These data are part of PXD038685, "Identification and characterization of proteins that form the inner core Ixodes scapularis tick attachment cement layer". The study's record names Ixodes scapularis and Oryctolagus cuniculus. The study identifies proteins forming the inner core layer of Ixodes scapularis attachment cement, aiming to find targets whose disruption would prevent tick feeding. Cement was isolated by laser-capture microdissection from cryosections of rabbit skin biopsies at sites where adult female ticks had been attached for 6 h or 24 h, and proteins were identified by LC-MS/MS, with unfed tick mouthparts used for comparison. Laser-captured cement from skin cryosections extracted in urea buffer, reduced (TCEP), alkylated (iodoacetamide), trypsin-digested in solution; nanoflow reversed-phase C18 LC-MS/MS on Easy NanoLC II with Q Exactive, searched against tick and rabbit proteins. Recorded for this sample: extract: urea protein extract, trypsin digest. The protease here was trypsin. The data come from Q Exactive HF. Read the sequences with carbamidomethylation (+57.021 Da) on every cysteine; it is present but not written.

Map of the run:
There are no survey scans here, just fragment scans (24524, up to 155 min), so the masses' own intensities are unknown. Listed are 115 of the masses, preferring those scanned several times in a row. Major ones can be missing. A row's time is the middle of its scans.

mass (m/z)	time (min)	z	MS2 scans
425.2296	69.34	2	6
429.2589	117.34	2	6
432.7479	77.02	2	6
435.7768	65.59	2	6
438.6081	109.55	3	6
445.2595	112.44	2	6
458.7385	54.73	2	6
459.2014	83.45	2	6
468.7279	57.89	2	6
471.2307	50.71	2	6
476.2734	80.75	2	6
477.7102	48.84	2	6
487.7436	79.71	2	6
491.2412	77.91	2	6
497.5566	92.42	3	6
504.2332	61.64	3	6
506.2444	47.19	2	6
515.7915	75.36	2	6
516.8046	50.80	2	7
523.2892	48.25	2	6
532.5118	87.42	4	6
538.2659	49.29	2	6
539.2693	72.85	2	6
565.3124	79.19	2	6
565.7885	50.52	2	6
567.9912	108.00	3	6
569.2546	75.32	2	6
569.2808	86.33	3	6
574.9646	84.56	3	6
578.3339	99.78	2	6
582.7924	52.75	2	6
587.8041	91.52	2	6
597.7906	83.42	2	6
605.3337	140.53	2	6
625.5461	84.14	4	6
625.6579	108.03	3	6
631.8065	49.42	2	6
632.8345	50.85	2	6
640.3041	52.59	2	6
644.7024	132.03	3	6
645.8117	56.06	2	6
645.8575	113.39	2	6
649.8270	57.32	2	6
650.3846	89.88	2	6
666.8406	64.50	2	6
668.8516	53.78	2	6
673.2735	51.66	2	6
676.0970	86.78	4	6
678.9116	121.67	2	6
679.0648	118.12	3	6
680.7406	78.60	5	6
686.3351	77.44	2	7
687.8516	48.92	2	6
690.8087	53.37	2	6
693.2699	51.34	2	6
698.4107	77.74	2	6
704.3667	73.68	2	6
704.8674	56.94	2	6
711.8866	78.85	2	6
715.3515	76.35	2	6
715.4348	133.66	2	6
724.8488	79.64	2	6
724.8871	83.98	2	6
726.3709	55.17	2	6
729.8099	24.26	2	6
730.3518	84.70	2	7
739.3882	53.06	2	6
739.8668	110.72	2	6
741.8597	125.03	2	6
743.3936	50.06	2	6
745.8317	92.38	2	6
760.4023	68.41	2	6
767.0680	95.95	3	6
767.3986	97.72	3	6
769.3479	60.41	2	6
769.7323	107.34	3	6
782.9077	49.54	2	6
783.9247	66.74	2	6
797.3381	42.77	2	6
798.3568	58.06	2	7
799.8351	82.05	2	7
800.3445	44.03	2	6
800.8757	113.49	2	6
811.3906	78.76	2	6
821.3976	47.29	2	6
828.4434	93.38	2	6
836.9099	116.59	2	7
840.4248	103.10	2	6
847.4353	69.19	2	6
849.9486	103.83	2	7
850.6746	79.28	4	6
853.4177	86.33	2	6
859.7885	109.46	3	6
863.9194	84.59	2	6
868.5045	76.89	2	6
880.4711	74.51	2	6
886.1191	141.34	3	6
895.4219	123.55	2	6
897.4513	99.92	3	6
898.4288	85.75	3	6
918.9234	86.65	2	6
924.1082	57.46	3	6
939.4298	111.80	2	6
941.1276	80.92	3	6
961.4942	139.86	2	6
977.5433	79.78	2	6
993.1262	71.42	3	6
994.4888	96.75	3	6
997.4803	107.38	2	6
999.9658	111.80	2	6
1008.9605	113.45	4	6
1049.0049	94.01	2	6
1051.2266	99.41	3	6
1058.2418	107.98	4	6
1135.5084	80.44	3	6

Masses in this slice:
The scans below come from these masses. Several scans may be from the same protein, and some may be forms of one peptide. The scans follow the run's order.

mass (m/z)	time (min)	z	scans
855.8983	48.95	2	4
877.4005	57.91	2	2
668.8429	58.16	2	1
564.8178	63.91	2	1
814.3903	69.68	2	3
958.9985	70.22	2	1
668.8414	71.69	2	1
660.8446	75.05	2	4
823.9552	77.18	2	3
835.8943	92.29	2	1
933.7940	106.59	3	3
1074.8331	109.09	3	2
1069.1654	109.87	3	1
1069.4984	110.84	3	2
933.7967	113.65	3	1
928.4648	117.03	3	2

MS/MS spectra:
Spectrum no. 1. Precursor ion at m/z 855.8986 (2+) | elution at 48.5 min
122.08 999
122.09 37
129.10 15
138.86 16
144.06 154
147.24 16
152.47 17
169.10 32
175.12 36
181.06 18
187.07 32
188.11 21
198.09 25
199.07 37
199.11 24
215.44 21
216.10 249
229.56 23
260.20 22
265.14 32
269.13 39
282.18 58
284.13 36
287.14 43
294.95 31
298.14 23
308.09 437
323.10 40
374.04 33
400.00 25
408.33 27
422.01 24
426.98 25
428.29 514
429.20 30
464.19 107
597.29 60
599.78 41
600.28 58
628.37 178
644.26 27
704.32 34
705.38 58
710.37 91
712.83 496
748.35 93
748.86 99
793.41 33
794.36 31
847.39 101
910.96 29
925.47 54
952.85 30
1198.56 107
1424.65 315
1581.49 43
Call: NTAPEGSEGYKLCER - secure, 99%
Fragment annotation: 175.12 is y1+ +R, 464.19 is y3+ +CE, 705.38 is y5+ +KL, 925.47 is y7+ +GY, 1198.56 is y10+ +GSE, 599.78 is y10++, 1424.65 is y12+ +PE, 712.83 is y12++, 748.35 is y13++ +A, 216.10 is b2+ +NT, 287.14 is b3+ +A, 704.32 is b13++, 198.09 is b2-H2O+, 199.07 is b2-NH3+, 269.13 is b3-H2O+, 188.11 is a2+, 847.39 is p-NH3++, 284.13 is internal PEG, 298.14 is internal APE, 600.28 is y10++ isotope, 748.86 is y13++ isotope

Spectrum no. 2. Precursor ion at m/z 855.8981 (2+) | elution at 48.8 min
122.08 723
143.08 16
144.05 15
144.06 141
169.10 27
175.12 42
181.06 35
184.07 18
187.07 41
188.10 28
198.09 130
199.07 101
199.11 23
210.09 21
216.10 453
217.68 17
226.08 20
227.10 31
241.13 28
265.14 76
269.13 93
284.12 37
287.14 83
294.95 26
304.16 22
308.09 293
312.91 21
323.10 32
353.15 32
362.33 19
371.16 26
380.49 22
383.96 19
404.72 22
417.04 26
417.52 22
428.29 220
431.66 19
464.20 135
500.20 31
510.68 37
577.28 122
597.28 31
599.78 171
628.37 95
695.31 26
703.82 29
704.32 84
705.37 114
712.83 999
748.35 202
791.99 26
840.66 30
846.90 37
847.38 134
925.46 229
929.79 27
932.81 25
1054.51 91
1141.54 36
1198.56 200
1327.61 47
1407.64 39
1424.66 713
The same precursor as scan 1 and at about the same time. Shared peaks include that scan's y3+, y5+, y7+, y10+, y10++, y12+, y12++ and y13++.
Call: NTAPEGSEGYKLCER - secure, 99%
Fragment annotation: 175.12 is y1+ +R, 304.16 is y2+ +E, 464.20 is y3+ +C, 577.28 is y4+ +L, 705.37 is y5+ +K, 925.46 is y7+ +GY, 1054.51 is y8+ +E, 1141.54 is y9+ +S, 1198.56 is y10+ +G, 599.78 is y10++, 1327.61 is y11+ +E, 1424.66 is y12+ +P, 712.83 is y12++, 748.35 is y13++ +A, 216.10 is b2+ +NT, 287.14 is b3+ +A, 1407.64 is b13+, 704.32 is b13++, 703.82 is y12-H2O++, 198.09 is b2-H2O+, 199.07 is b2-NH3+, 269.13 is b3-H2O+, 695.31 is b13-H2O++, 188.10 is a2+, 846.90 is p-H2O++, 847.38 is p-NH3++, 169.10 is internal AP, 199.11 is internal PE-CO, 227.10 is internal PE, 284.12 is internal PEG, 371.16 is internal PEGS, 500.20 is internal PEGSE

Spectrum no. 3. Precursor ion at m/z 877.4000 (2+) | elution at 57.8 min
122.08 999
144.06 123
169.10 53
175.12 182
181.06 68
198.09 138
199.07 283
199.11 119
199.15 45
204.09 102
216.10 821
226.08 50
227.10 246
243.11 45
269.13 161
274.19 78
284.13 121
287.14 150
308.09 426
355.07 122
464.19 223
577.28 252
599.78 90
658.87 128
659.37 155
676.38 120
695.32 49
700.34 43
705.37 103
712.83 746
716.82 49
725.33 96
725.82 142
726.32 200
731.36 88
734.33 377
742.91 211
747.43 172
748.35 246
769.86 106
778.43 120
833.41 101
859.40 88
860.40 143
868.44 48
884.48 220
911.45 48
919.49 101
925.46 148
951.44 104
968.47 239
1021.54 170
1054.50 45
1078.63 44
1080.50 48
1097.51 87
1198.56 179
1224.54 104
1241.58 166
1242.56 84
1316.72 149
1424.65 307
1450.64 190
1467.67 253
Call: unidentified

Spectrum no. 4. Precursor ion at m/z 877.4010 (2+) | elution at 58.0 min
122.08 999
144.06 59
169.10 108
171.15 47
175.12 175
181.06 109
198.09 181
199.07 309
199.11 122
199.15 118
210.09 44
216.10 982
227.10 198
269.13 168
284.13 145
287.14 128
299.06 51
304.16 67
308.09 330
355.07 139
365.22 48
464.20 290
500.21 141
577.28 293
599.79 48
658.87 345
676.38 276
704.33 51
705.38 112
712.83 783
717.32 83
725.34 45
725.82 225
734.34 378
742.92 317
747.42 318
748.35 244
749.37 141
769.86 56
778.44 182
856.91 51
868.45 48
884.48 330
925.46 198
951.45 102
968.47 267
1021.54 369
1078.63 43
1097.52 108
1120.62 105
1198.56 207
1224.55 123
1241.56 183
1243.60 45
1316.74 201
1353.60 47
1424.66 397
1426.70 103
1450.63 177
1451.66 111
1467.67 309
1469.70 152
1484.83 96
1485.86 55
Call: not identified

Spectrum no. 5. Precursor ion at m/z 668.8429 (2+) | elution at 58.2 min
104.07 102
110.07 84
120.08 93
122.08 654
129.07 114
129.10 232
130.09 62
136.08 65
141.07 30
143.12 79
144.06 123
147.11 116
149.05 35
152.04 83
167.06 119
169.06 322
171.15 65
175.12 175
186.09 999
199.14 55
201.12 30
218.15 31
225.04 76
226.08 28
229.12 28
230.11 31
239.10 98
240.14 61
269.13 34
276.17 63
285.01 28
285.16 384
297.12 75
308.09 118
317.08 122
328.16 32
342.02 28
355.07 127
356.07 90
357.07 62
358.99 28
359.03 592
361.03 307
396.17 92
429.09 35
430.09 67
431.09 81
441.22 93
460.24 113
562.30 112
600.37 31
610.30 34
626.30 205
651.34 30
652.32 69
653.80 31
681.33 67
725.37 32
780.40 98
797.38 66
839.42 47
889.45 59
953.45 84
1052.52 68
Call: GQVVNNVGQFM[Oxidation]K - secure, 99%
Fragment annotation: 147.11 is y1+ +K, 441.22 is y3+ +FM[Oxidation], 626.30 is y5+ +GQ, 725.37 is y6+ +V, 839.42 is y7+ +N, 953.45 is y8+ +N, 1052.52 is y9+ +V, 186.09 is b2+ +GQ, 285.16 is b3+ +V, 129.10 is y1-H2O+, 130.09 is y1-NH3+, 562.30 is y5-CH4SO+, 889.45 is y8-CH4SO+, 169.06 is b2-NH3+, 328.16 is internal VNN, 120.08 is imm. F

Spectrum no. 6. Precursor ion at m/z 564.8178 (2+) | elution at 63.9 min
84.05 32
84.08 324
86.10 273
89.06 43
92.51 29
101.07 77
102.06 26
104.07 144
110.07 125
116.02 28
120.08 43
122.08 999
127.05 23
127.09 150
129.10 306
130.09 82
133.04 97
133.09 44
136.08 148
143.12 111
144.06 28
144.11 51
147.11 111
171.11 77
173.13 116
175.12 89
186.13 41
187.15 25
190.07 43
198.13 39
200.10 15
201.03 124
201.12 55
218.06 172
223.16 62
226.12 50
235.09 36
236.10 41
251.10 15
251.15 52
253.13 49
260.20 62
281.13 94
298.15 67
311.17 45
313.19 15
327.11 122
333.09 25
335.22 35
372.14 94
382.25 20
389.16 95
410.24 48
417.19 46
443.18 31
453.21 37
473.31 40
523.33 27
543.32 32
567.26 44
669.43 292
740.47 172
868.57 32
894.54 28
Call: GCK[Carbamyl]APVNVLK - probable, 90%
Fragment annotation: 147.11 is y1+ +K, 260.20 is y2+ +L, 473.31 is y4+ +NV, 669.43 is y6+ +PV, 335.22 is y6++, 740.47 is y7+ +A, 218.06 is b2+ +GC, 389.16 is b3+ +K[Carbamyl], 129.10 is y1-H2O+, 130.09 is y1-NH3+, 894.54 is y8-NH3+, 372.14 is b3-NH3+, 443.18 is b4-NH3+, 190.07 is a2+, 311.17 is internal PVN, 313.19 is internal VNV, 410.24 is internal PVNV, 523.33 is internal PVNVL, 84.08 is imm. K-NH3, 86.10 is imm. L/I, 133.04 is imm. C(cam)

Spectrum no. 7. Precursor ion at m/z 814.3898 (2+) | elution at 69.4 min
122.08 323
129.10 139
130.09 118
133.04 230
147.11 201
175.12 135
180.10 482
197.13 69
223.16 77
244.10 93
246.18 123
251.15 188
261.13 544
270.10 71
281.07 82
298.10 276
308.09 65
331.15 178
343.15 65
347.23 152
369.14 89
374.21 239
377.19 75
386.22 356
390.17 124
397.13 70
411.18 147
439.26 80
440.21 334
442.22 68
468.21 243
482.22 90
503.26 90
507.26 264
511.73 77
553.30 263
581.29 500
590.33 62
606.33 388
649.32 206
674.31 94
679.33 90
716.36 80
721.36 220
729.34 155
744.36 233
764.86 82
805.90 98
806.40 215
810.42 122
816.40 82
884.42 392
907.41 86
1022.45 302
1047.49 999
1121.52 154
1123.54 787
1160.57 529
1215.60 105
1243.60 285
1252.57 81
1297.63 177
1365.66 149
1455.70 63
Call: VACHLYYDVCTVK - secure, 99%
Fragment annotation: 147.11 is y1+ +K, 246.18 is y2+ +V, 347.23 is y3+ +T, 507.26 is y4+ +C, 606.33 is y5+ +V, 721.36 is y6+ +D, 884.42 is y7+ +Y, 1047.49 is y8+ +Y, 1160.57 is y9+ +L, 1297.63 is y10+ +H, 649.32 is y10++, 729.34 is y11++ +C, 764.86 is y12++ +A, 331.15 is b3+ +VAC, 468.21 is b4+ +H, 581.29 is b5+ +L, 744.36 is b6+ +Y, 907.41 is b7+ +Y, 1022.45 is b8+ +D, 511.73 is b8++, 1121.52 is b9+ +V, 129.10 is y1-H2O+, 130.09 is y1-NH3+, 440.21 is a4+, 553.30 is a5+, 716.36 is a6+, 223.16 is internal HL-CO, 251.15 is internal HL, 270.10 is internal CH-CO, 298.10 is internal CH, 369.14 is internal ACH, 411.18 is internal CHL, 482.22 is internal ACHL, 133.04 is imm. C(cam)

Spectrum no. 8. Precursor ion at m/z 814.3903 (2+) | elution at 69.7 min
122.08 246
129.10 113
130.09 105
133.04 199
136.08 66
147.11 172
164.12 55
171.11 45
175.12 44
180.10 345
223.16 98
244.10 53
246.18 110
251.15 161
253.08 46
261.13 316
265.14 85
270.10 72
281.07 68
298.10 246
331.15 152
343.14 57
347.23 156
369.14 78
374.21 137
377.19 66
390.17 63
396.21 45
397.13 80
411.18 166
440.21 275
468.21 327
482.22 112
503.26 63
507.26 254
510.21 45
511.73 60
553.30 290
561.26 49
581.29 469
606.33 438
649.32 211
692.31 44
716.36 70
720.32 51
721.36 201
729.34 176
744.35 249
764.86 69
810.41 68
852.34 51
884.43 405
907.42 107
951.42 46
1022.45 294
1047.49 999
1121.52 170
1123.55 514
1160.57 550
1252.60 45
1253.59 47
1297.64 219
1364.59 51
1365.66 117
Same precursor as scan 7 and at about the same time. Shared peaks include that scan's y6+, y7+, y8+, y9+, y10+, y10++, y11++ and y12++.
Call: VACHLYYDVCTVK - secure, 99%
Fragment annotation: 147.11 is y1+ +K, 246.18 is y2+ +V, 347.23 is y3+ +T, 507.26 is y4+ +C, 606.33 is y5+ +V, 721.36 is y6+ +D, 884.43 is y7+ +Y, 1047.49 is y8+ +Y, 1160.57 is y9+ +L, 1297.64 is y10+ +H, 649.32 is y10++, 729.34 is y11++ +C, 764.86 is y12++ +A, 171.11 is b2+ +VA, 331.15 is b3+ +C, 468.21 is b4+ +H, 581.29 is b5+ +L, 744.35 is b6+ +Y, 907.42 is b7+ +Y, 1022.45 is b8+ +D, 511.73 is b8++, 1121.52 is b9+ +V, 561.26 is b9++, 129.10 is y1-H2O+, 130.09 is y1-NH3+, 1364.59 is b11-H2O+, 440.21 is a4+, 553.30 is a5+, 716.36 is a6+, 223.16 is internal HL-CO, 251.15 is internal HL, 270.10 is internal CH-CO, 298.10 is internal CH, 369.14 is internal ACH, 411.18 is internal CHL, 482.22 is internal ACHL, 133.04 is imm. C(cam), 136.08 is imm. Y

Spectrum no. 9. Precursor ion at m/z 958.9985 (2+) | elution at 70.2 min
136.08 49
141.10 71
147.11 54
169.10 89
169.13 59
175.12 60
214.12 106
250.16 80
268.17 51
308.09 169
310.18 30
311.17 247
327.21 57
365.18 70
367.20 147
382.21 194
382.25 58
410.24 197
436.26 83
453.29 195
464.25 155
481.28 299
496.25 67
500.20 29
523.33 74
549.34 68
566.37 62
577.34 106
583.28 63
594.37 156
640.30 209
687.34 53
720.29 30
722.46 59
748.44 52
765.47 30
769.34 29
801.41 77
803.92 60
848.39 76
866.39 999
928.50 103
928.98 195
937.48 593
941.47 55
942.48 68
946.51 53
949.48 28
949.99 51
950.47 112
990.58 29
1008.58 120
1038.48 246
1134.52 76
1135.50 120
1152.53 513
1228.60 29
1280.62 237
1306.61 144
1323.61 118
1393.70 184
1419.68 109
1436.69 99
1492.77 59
Call: APVNVLK[Carbamyl]NTAPEGSEGYK - probable, 90%
Fragment annotation: 147.11 is y1+ +K, 310.18 is y2+ +Y, 367.20 is y3+ +G, 496.25 is y4+ +E, 583.28 is y5+ +S, 640.30 is y6+ +G, 769.34 is y7+ +E, 866.39 is y8+ +P, 1038.48 is y10+ +TA, 1152.53 is y11+ +N, 1323.61 is y12+ +K[Carbamyl], 169.10 is b2+ +AP, 268.17 is b3+ +V, 382.21 is b4+ +N, 481.28 is b5+ +V, 594.37 is b6+ +L, 765.47 is b7+ +K[Carbamyl], 848.39 is y8-H2O+, 1134.52 is y11-H2O+, 1135.50 is y11-NH3+, 1306.61 is y12-NH3+, 1419.68 is y13-NH3+, 250.16 is b3-H2O+, 365.18 is b4-NH3+, 464.25 is b5-NH3+, 577.34 is b6-NH3+, 748.44 is b7-NH3+, 141.10 is a2+, 453.29 is a5+, 566.37 is a6+, 949.99 is p-H2O++, 950.47 is p-NH3++, 214.12 is internal VN, 311.17 is internal PVN, 327.21 is internal NVL, 410.24 is internal PVNV, 500.20 is internal PEGSE, 523.33 is internal PVNVL, 136.08 is imm. Y

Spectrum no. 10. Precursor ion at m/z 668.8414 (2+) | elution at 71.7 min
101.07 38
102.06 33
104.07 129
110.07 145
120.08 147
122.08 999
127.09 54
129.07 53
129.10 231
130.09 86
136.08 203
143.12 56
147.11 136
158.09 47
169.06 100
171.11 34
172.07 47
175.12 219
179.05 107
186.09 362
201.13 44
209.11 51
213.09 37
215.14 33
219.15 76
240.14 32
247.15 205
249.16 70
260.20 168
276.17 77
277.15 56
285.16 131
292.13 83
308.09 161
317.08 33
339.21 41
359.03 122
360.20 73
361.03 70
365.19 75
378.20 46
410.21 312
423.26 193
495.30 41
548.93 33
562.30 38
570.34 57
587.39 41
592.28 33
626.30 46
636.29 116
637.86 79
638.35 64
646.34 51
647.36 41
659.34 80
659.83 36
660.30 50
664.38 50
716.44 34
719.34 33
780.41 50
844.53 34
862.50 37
Same precursor as scan 5, but 14 min later. Recurring here: scan 5's b2+, b3+, y1+ and y5+.
Call: GQVVNNVGQFM[Oxidation]K - probable, 90%
Fragment annotation: 147.11 is y1+ +K, 626.30 is y5+, 186.09 is b2+ +GQ, 285.16 is b3+ +V, 129.10 is y1-H2O+, 130.09 is y1-NH3+, 169.06 is b2-NH3+, 158.09 is a2+, 659.83 is p-H2O++, 101.07 is imm. Q, 120.08 is imm. F

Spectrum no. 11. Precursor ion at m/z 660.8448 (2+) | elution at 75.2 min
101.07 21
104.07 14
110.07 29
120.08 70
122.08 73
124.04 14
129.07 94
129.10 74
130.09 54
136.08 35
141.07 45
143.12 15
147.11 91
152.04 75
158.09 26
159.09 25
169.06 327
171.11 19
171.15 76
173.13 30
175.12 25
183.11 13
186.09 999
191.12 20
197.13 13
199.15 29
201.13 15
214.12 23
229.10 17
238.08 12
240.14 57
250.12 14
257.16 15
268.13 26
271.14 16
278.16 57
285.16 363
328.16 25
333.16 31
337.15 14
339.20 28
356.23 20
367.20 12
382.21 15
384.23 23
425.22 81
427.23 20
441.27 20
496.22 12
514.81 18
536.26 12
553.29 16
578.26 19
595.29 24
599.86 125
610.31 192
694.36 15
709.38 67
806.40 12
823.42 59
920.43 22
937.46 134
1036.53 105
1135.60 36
Relative to scan 10, the neutral mass is about 15.99 Da lighter. Recurring here: scan 10's b2+, b3+ and y1+. Moved by the same mass: that scan's y5+ to 610.31.
Call: GQVVNNVGQFMK - secure, 99%
Fragment annotation: 147.11 is y1+ +K, 278.16 is y2+ +M, 425.22 is y3+ +F, 553.29 is y4+ +Q, 610.31 is y5+ +G, 709.38 is y6+ +V, 823.42 is y7+ +N, 937.46 is y8+ +N, 1036.53 is y9+ +V, 1135.60 is y10+ +V, 186.09 is b2+ +GQ, 285.16 is b3+ +V, 384.23 is b4+ +V, 129.10 is y1-H2O+, 130.09 is y1-NH3+, 806.40 is y7-NH3+, 920.43 is y8-NH3+, 169.06 is b2-NH3+, 268.13 is b3-NH3+, 367.20 is b4-NH3+, 595.29 is b6-NH3+, 694.36 is b7-NH3+, 158.09 is a2+, 257.16 is a3+, 356.23 is a4+, 171.15 is internal VV-CO, 199.15 is internal VV, 214.12 is internal VN, 229.10 is internal NN, 271.14 is internal NVG, 328.16 is internal VNN, 333.16 is internal GQF, 427.23 is internal VVNN, 101.07 is imm. Q, 120.08 is imm. F

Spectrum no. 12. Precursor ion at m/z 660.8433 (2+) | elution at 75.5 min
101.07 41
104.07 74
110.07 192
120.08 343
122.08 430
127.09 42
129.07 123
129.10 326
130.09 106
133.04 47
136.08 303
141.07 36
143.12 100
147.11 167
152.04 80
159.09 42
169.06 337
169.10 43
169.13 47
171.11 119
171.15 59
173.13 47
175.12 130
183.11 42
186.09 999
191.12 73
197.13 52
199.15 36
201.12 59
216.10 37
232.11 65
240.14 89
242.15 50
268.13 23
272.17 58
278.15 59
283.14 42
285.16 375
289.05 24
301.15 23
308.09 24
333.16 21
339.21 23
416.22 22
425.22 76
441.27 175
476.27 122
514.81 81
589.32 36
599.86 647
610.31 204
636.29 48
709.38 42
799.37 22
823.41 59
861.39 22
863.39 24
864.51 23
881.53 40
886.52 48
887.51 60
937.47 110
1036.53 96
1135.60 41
The same precursor as scan 11 and at about the same time. The peaks in common include that scan's y2+, y3+, y5+, y6+, y7+, y8+, y9+ and y10+.
Call: GQVVNNVGQFMK - secure, 99%
Fragment annotation: 147.11 is y1+ +K, 278.15 is y2+ +M, 425.22 is y3+ +F, 610.31 is y5+ +GQ, 709.38 is y6+ +V, 823.41 is y7+ +N, 937.47 is y8+ +N, 1036.53 is y9+ +V, 1135.60 is y10+ +V, 186.09 is b2+ +GQ, 285.16 is b3+ +V, 129.10 is y1-H2O+, 130.09 is y1-NH3+, 169.06 is b2-NH3+, 268.13 is b3-NH3+, 171.15 is internal VV-CO, 199.15 is internal VV, 333.16 is internal GQF, 101.07 is imm. Q, 120.08 is imm. F

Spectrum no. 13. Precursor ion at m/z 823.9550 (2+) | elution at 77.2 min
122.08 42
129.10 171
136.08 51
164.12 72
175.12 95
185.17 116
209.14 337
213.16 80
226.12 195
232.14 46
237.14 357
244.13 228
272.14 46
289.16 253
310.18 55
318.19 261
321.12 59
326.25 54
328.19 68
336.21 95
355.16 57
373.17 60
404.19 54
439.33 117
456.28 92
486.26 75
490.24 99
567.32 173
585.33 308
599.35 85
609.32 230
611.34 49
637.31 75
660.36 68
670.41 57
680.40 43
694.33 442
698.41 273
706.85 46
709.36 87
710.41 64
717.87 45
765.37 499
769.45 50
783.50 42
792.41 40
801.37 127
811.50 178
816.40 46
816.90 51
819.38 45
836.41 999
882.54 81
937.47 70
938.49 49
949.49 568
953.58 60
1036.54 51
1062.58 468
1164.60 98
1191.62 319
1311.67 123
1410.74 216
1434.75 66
Call: LVDKELIAAGFSNNR - secure, 99%
Fragment annotation: 175.12 is y1+ +R, 289.16 is y2+ +N, 490.24 is y4+ +SN, 637.31 is y5+ +F, 694.33 is y6+ +G, 765.37 is y7+ +A, 836.41 is y8+ +A, 949.49 is y9+ +I, 1062.58 is y10+ +L, 1191.62 is y11+ +E, 660.36 is y12++ +K, 1434.75 is y13+ +D, 717.87 is y13++, 213.16 is b2+ +LV, 328.19 is b3+ +D, 456.28 is b4+ +K, 585.33 is b5+ +E, 698.41 is b6+ +L, 811.50 is b7+ +I, 882.54 is b8+ +A, 953.58 is b9+ +A, 272.14 is y2-NH3+, 819.38 is y8-NH3+, 709.36 is y13-NH3++, 310.18 is b3-H2O+, 567.32 is b5-H2O+, 680.40 is b6-H2O+, 185.17 is a2+, 783.50 is a7+, 244.13 is internal DK, 355.16 is internal DKE-H2O, 373.17 is internal DKE, 486.26 is internal DKEL

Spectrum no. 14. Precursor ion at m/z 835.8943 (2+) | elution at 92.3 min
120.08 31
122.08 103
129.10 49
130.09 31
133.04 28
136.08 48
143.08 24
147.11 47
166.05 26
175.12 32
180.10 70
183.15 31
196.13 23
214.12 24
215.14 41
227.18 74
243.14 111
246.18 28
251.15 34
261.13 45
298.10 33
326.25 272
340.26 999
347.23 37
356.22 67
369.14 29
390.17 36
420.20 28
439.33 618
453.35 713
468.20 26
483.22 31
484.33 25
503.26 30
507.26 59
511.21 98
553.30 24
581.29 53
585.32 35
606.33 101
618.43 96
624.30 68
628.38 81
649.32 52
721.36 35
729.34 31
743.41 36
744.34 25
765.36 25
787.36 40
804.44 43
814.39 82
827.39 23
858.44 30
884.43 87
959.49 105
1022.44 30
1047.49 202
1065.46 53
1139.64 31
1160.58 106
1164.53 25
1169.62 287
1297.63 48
Against scan 8, this peptide measures about 43.01 Da heavier. Shared peaks include scan 8's y5+, y6+, y7+, y8+, y9+, y10+, y10++ and y11++. Shifted by that mass: scan 8's b2+ to 214.12, b4+ to 511.21, b5+ to 624.30, b6+ to 787.36, b8+ to 1065.46.
Call: [Carbamyl]-VACHLYYDVCTVK - probable, 85%
Fragment annotation: 147.11 is y1+ +K, 246.18 is y2+ +V, 347.23 is y3+ +T, 507.26 is y4+ +C, 606.33 is y5+ +V, 721.36 is y6+ +D, 884.43 is y7+ +Y, 1047.49 is y8+ +Y, 1160.58 is y9+ +L, 1297.63 is y10+ +H, 649.32 is y10++, 729.34 is y11++ +C, 143.08 is b1+ +[Carbamyl]-V, 214.12 is b2+ +A, 511.21 is b4+ +CH, 624.30 is b5+ +L, 787.36 is b6+ +Y, 1065.46 is b8+ +YD, 1164.53 is b9+ +V, 129.10 is y1-H2O+, 130.09 is y1-NH3+, 483.22 is a4+, 827.39 is p-NH3++, 369.14 is internal ACH, 133.04 is imm. C(cam), 136.08 is imm. Y

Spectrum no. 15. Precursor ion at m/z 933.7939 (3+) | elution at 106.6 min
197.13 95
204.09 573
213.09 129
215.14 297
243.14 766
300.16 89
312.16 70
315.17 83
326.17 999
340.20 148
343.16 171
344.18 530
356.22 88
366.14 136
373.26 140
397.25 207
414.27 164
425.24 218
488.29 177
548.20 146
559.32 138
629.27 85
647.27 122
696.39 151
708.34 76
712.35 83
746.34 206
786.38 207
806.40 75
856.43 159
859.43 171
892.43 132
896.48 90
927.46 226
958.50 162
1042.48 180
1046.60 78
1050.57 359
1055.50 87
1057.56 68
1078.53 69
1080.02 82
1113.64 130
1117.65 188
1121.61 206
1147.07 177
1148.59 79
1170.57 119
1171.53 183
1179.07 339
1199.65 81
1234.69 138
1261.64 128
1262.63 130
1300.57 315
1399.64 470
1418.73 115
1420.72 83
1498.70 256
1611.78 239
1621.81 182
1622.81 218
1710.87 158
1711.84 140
Call: IETVPTSM[Oxidation]DVVLVVEEDACHADVVR - secure, 99%
Fragment annotation: 373.26 is y3+ +VVR, 488.29 is y4+ +D, 559.32 is y5+ +A, 696.39 is y6+ +H, 856.43 is y7+ +C, 927.46 is y8+ +A, 1042.48 is y9+ +D, 1171.53 is y10+ +E, 1300.57 is y11+ +E, 1399.64 is y12+ +V, 1498.70 is y13+ +V, 1611.78 is y14+ +L, 806.40 is y14++, 1710.87 is y15+ +V, 1080.02 is y19++, 1179.07 is y21++ +PT, 243.14 is b2+ +IE, 344.18 is b3+ +T, 896.48 is y16-H2O++, 1147.07 is y21-CH4SO++, 326.17 is b3-H2O+, 425.24 is b4-H2O+, 1170.57 is b11-H2O+, 215.14 is a2+, 197.13 is internal VP, 647.27 is internal PTSM[Oxidation]DV

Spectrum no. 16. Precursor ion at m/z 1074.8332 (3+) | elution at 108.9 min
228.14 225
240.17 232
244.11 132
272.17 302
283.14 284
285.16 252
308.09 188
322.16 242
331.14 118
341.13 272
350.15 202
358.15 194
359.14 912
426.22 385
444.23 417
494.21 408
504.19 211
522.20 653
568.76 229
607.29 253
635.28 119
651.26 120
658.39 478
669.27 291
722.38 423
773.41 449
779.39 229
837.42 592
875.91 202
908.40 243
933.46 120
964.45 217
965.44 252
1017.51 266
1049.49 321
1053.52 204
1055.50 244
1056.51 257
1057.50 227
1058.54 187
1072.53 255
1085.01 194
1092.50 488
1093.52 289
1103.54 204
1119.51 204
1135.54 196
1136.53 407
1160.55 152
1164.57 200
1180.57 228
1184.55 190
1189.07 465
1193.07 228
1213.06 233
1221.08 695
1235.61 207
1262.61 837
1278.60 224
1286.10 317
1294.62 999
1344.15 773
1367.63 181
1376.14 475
Call: IN[Deamidated]GWYFGNTAGLLGTYNNEPSDDFM[Oxidation]RPR - uncertain, 40%
Fragment annotation: 272.17 is y2+ +PR, 722.38 is y5+ +FM[Oxidation]R, 837.42 is y6+ +D, 1136.53 is y9+ +PSD, 568.76 is y9++, 964.45 is y16++, 1049.49 is y18++ +GL, 1085.01 is y19++ +A, 1135.54 is y20++ +T, 1221.08 is y22++ +GN, 1294.62 is y23++ +F, 1376.14 is y24++ +Y, 635.28 is b5+, 658.39 is y5-CH4SO+, 773.41 is y6-CH4SO+, 1072.53 is y9-CH4SO+, 1119.51 is y9-NH3+, 1103.54 is y20-CH4SO++, 1189.07 is y22-CH4SO++, 1262.61 is y23-CH4SO++, 1286.10 is y23-NH3++, 1344.15 is y24-CH4SO++, 1367.63 is y24-NH3++, 1278.60 is b12-NH3+, 607.29 is a5+, 359.14 is internal N[Deamidated]GW, 522.20 is internal N[Deamidated]GWY

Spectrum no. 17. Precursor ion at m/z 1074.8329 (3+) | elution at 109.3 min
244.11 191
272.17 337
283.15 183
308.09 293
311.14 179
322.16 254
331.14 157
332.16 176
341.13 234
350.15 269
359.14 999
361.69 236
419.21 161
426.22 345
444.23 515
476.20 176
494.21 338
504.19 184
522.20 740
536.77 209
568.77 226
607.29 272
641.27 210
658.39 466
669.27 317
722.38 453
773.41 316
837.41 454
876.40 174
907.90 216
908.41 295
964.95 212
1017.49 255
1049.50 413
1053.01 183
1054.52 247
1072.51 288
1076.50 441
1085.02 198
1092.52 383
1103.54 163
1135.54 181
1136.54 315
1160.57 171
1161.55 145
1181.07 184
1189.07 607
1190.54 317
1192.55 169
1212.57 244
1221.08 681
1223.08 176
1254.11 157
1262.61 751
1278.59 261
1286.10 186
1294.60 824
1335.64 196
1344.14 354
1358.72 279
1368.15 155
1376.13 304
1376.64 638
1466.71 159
Call: IN[Deamidated]GWYFGNTAGLLGTYNNEPSDDFM[Oxidation]RPR - probable, 85%
Fragment annotation: 272.17 is y2+ +PR, 722.38 is y5+ +FM[Oxidation]R, 361.69 is y5++, 837.41 is y6+ +D, 419.21 is y6++, 1136.54 is y9+ +PSD, 568.77 is y9++, 907.90 is y15++, 1049.50 is y18++ +GLL, 1085.02 is y19++ +A, 1135.54 is y20++ +T, 1192.55 is y21++ +N, 1221.08 is y22++ +G, 1294.60 is y23++ +F, 1376.13 is y24++ +Y, 658.39 is y5-CH4SO+, 773.41 is y6-CH4SO+, 536.77 is y9-CH4SO++, 1017.49 is y18-CH4SO++, 1053.01 is y19-CH4SO++, 1076.50 is y19-NH3++, 1103.54 is y20-CH4SO++, 1189.07 is y22-CH4SO++, 1212.57 is y22-NH3++, 1262.61 is y23-CH4SO++, 1286.10 is y23-NH3++, 1344.14 is y24-CH4SO++, 1278.59 is b12-NH3+, 359.14 is internal N[Deamidated]GW, 522.20 is internal N[Deamidated]GWY, 1376.64 is y24++ isotope

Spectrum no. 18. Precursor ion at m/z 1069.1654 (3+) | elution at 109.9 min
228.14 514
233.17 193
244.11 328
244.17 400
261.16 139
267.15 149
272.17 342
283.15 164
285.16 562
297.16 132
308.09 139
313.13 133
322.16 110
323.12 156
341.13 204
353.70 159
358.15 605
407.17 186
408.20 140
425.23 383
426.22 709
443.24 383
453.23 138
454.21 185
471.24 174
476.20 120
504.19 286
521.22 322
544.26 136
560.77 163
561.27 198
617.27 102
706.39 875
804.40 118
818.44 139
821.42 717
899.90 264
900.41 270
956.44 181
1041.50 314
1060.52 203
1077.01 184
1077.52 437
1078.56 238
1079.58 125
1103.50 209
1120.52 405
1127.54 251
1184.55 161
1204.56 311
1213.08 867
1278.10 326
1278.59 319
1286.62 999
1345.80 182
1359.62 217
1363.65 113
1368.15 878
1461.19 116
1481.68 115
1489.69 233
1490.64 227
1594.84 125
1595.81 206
Call: INGWYFGNTAGLLGTYNNEPSDDFMRPR - probable, 90%
Fragment annotation: 272.17 is y2+ +PR, 706.39 is y5+ +FMR, 353.70 is y5++, 821.42 is y6+ +D, 1120.52 is y9+ +PSD, 560.77 is y9++, 899.90 is y15++, 956.44 is y16++ +L, 1041.50 is y18++ +GL, 1077.01 is y19++ +A, 1127.54 is y20++ +T, 1184.55 is y21++ +N, 1213.08 is y22++ +G, 1286.62 is y23++ +F, 1368.15 is y24++ +Y, 1461.19 is y25++ +W, 1489.69 is y26++ +G, 228.14 is b2+ +IN, 285.16 is b3+ +G, 471.24 is b4+ +W, 804.40 is y6-NH3+, 1103.50 is y9-NH3+, 1204.56 is y22-NH3++, 1278.10 is y23-NH3++, 1359.62 is y24-NH3++, 267.15 is b3-H2O+, 453.23 is b4-H2O+, 454.21 is b4-NH3+, 617.27 is b5-NH3+, 443.24 is a4+, 244.11 is internal GW, 358.15 is internal NGW, 407.17 is internal GWY, 521.22 is internal NGWY, 561.27 is y9++ isotope, 1077.52 is y19++ isotope

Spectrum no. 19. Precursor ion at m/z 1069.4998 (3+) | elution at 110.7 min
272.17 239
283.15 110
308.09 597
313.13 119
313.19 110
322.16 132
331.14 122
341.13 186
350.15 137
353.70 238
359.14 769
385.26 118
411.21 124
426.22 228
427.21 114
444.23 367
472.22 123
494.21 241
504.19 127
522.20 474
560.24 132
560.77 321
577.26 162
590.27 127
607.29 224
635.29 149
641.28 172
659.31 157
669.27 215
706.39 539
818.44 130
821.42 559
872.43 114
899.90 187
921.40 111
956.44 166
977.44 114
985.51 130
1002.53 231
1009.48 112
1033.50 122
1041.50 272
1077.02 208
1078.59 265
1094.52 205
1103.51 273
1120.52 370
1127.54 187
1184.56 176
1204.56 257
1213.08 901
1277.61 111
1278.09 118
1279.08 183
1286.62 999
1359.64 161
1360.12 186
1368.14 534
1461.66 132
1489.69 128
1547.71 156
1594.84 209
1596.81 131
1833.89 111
Against scan 18, this peptide measures about 1.00 Da heavier. Shared peaks include that scan's y18++, y19++, y20++, y21++, y22++, y23++, y24++ and y26++.
Call: IN[Deamidated]GWYFGNTAGLLGTYNNEPSDDFMRPR - probable, 90%
Fragment annotation: 272.17 is y2+ +PR, 706.39 is y5+ +FMR, 353.70 is y5++, 821.42 is y6+ +D, 411.21 is y6++, 1120.52 is y9+ +PSD, 560.77 is y9++, 899.90 is y15++, 956.44 is y16++ +L, 1041.50 is y18++ +GL, 1077.02 is y19++ +A, 1127.54 is y20++ +T, 1184.56 is y21++ +N, 1213.08 is y22++ +G, 1286.62 is y23++ +F, 1368.14 is y24++ +Y, 1489.69 is y26++ +GW, 472.22 is b4+, 635.29 is b5+ +Y, 1103.51 is y9-NH3+, 1204.56 is y22-NH3++, 1278.09 is y23-NH3++, 1359.64 is y24-NH3++, 1277.61 is b12-H2O+, 444.23 is a4+, 607.29 is a5+, 322.16 is internal WY-CO, 350.15 is internal WY, 359.14 is internal N[Deamidated]GW, 522.20 is internal N[Deamidated]GWY

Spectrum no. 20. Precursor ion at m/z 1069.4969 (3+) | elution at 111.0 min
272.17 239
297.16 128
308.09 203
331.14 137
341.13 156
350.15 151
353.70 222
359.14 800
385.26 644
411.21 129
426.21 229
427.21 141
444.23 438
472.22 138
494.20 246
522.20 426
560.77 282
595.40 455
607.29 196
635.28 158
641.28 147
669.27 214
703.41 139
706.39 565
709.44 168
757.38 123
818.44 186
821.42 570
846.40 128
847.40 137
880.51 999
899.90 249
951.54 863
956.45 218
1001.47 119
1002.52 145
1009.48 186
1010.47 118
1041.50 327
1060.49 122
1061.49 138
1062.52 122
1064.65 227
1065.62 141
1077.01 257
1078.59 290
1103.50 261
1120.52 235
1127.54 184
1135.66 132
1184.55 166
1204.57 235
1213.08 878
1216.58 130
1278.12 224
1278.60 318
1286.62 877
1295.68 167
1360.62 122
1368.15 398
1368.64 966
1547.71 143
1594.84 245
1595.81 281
The same precursor as scan 19 and at about the same time. The peaks in common include that scan's y16++, y18++, y19++, y20++, y21++, y22++, y23++ and y24++.
Call: IN[Deamidated]GWYFGNTAGLLGTYNNEPSDDFMRPR - probable, 85%
Fragment annotation: 272.17 is y2+ +PR, 706.39 is y5+ +FMR, 353.70 is y5++, 821.42 is y6+ +D, 411.21 is y6++, 1120.52 is y9+ +PSD, 560.77 is y9++, 899.90 is y15++, 956.45 is y16++ +L, 1041.50 is y18++ +GL, 1077.01 is y19++ +A, 1127.54 is y20++ +T, 1184.55 is y21++ +N, 1213.08 is y22++ +G, 1286.62 is y23++ +F, 1368.15 is y24++ +Y, 472.22 is b4+, 635.28 is b5+ +Y, 1103.50 is y9-NH3+, 1204.57 is y22-NH3++, 1278.60 is b12-NH3+, 444.23 is a4+, 607.29 is a5+, 359.14 is internal N[Deamidated]GW, 522.20 is internal N[Deamidated]GWY

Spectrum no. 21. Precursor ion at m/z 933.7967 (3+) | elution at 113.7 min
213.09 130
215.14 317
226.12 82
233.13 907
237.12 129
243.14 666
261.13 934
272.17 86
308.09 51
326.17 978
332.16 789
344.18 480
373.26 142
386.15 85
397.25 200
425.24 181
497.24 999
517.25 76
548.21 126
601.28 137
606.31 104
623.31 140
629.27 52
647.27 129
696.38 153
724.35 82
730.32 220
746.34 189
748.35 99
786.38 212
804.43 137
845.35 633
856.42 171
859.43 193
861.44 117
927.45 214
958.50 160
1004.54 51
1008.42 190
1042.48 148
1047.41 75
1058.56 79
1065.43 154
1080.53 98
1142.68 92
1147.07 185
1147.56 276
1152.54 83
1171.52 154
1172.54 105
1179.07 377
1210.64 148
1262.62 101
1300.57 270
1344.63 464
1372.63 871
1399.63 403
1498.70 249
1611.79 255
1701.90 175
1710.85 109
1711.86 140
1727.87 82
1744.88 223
The same precursor as scan 15, but 7 min later. Recurring here: scan 15's y9+, y10+, y11+, y12+, y13+, y14+, y15+ and y21++.
Call: IETVPTSM[Oxidation]DVVLVVEEDACHADVVR - secure, 98%
Fragment annotation: 373.26 is y3+ +VVR, 696.38 is y6+ +HAD, 856.42 is y7+ +C, 927.45 is y8+ +A, 1042.48 is y9+ +D, 1171.52 is y10+ +E, 1300.57 is y11+ +E, 1399.63 is y12+ +V, 1498.70 is y13+ +V, 1611.79 is y14+ +L, 1710.85 is y15+ +V, 1179.07 is y21++, 243.14 is b2+ +IE, 344.18 is b3+ +T, 1147.07 is y21-CH4SO++, 326.17 is b3-H2O+, 425.24 is b4-H2O+, 1147.56 is b21-H2O++, 215.14 is a2+, 548.21 is internal PTSM[Oxidation]D, 647.27 is internal PTSM[Oxidation]DV, 1711.86 is y15+ isotope

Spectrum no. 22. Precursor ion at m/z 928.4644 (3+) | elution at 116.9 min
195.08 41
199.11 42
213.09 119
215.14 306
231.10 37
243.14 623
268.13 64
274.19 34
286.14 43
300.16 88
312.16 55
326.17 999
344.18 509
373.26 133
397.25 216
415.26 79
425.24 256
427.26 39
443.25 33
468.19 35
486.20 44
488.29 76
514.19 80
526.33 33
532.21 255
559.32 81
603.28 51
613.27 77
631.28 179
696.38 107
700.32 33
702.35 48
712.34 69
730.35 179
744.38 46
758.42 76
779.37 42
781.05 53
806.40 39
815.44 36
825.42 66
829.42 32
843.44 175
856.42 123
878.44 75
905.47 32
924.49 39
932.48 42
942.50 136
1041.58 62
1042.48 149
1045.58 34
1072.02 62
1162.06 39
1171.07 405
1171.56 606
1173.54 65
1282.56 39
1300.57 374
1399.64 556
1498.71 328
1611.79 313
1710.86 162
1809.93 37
Against scan 15, the neutral mass is about 15.99 Da lighter. The peaks in common include that scan's y7+, y9+, y11+, y12+, y13+, y14+, y14++ and y15+. Shifted by that mass, divided by the ion's charge: that scan's y19++ to 1072.02, y21++ to 1171.07.
Call: IETVPTSMDVVLVVEEDACHADVVR - secure, 99%
Fragment annotation: 274.19 is y2+ +VR, 373.26 is y3+ +V, 488.29 is y4+ +D, 559.32 is y5+ +A, 696.38 is y6+ +H, 856.42 is y7+ +C, 1042.48 is y9+ +DA, 1300.57 is y11+ +EE, 1399.64 is y12+ +V, 700.32 is y12++, 1498.71 is y13+ +V, 1611.79 is y14+ +L, 806.40 is y14++, 1710.86 is y15+ +V, 1809.93 is y16+ +V, 905.47 is y16++, 1072.02 is y19++ +SMD, 1171.07 is y21++ +PT, 243.14 is b2+ +IE, 344.18 is b3+ +T, 443.25 is b4+ +V, 1282.56 is y11-H2O+, 1162.06 is y21-H2O++, 326.17 is b3-H2O+, 425.24 is b4-H2O+, 215.14 is a2+, 415.26 is a4+, 199.11 is internal PT, 213.09 is internal ET-H2O, 231.10 is internal ET, 268.13 is internal PTS-H2O, 286.14 is internal PTS, 427.26 is internal DVVL, 532.21 is internal PTSMD, 631.28 is internal PTSMDV

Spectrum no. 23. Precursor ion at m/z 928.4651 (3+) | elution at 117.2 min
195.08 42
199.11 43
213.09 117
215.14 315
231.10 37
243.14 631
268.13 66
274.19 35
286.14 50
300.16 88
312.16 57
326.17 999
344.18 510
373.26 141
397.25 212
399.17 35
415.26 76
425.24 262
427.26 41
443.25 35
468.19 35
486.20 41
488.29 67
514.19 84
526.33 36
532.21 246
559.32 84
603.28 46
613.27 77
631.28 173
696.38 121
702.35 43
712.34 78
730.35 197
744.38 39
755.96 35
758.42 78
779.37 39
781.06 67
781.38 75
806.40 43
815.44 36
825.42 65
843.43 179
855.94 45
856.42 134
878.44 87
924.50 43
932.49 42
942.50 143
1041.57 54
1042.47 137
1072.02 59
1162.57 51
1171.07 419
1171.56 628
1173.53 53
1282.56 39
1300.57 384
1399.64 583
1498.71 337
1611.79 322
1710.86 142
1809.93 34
Same precursor as scan 22 and at about the same time. Recurring here: that scan's y12+, y13+, y14+, y14++, y15+, y16+, y19++ and y21++.
Call: IETVPTSMDVVLVVEEDACHADVVR - secure, 99%
Fragment annotation: 274.19 is y2+ +VR, 373.26 is y3+ +V, 488.29 is y4+ +D, 559.32 is y5+ +A, 696.38 is y6+ +H, 856.42 is y7+ +C, 1042.47 is y9+ +DA, 1300.57 is y11+ +EE, 1399.64 is y12+ +V, 1498.71 is y13+ +V, 1611.79 is y14+ +L, 806.40 is y14++, 1710.86 is y15+ +V, 855.94 is y15++, 1809.93 is y16+ +V, 1072.02 is y19++ +SMD, 1171.07 is y21++ +PT, 243.14 is b2+ +IE, 344.18 is b3+ +T, 443.25 is b4+ +V, 1282.56 is y11-H2O+, 326.17 is b3-H2O+, 425.24 is b4-H2O+, 215.14 is a2+, 415.26 is a4+, 199.11 is internal PT, 213.09 is internal ET-H2O, 231.10 is internal ET, 268.13 is internal PTS-H2O, 286.14 is internal PTS, 427.26 is internal DVVL, 532.21 is internal PTSMD, 631.28 is internal PTSMDV

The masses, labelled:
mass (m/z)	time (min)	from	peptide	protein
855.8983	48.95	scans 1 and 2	NTAPEGSEGYKLCER	Putative apolipophorin (A0A4D5RJ09)
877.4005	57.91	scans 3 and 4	unknown	-
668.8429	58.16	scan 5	GQVVNNVGQFM[Oxidation]K	Putative apolipophorin (A0A4D5RJ09)
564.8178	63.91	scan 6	GCK[Carbamyl]APVNVLK	Putative apolipophorin (A0A4D5RJ09)
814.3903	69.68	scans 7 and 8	VACHLYYDVCTVK	Putative apolipophorin (A0A4D5RJ09)
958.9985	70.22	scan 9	APVNVLK[Carbamyl]NTAPEGSEGYK	Putative apolipophorin (A0A4D5RJ09)
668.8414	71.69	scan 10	GQVVNNVGQFM[Oxidation]K	Putative apolipophorin (A0A4D5RJ09)
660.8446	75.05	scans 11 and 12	GQVVNNVGQFMK	Putative apolipophorin (A0A4D5RJ09)
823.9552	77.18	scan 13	LVDKELIAAGFSNNR	Putative apolipophorin (A0A4D5RJ09)
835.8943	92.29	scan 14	[Carbamyl]-VACHLYYDVCTVK	Putative apolipophorin (A0A4D5RJ09)
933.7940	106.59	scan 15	IETVPTSM[Oxidation]DVVLVVEEDACHADVVR	Putative apolipophorin (A0A4D5RJ09)
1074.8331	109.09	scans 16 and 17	IN[Deamidated]GWYFGNTAGLLGTYNNEPSDDFM[Oxidation]RPR	Putative apolipophorin (A0A4D5RJ09)
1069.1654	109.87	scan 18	INGWYFGNTAGLLGTYNNEPSDDFMRPR	Putative apolipophorin (A0A4D5RJ09)
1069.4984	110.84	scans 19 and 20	IN[Deamidated]GWYFGNTAGLLGTYNNEPSDDFMRPR	Putative apolipophorin (A0A4D5RJ09)
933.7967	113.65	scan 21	IETVPTSM[Oxidation]DVVLVVEEDACHADVVR	Putative apolipophorin (A0A4D5RJ09)
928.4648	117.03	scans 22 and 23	IETVPTSMDVVLVVEEDACHADVVR	Putative apolipophorin (A0A4D5RJ09)

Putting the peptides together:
- Scans 1, 2, 5, 6, 7, 8, 9, 10, 11, 12, 13, 14, 15, 17, 18, 19, 20, 21, 22 and 23: 8 peptides of Putative apolipophorin (A0A4D5RJ09). These scans cover residues 218-270, 277-301, 386-410 and 418-432 of its 676 residues. Scan 16 may belong here too.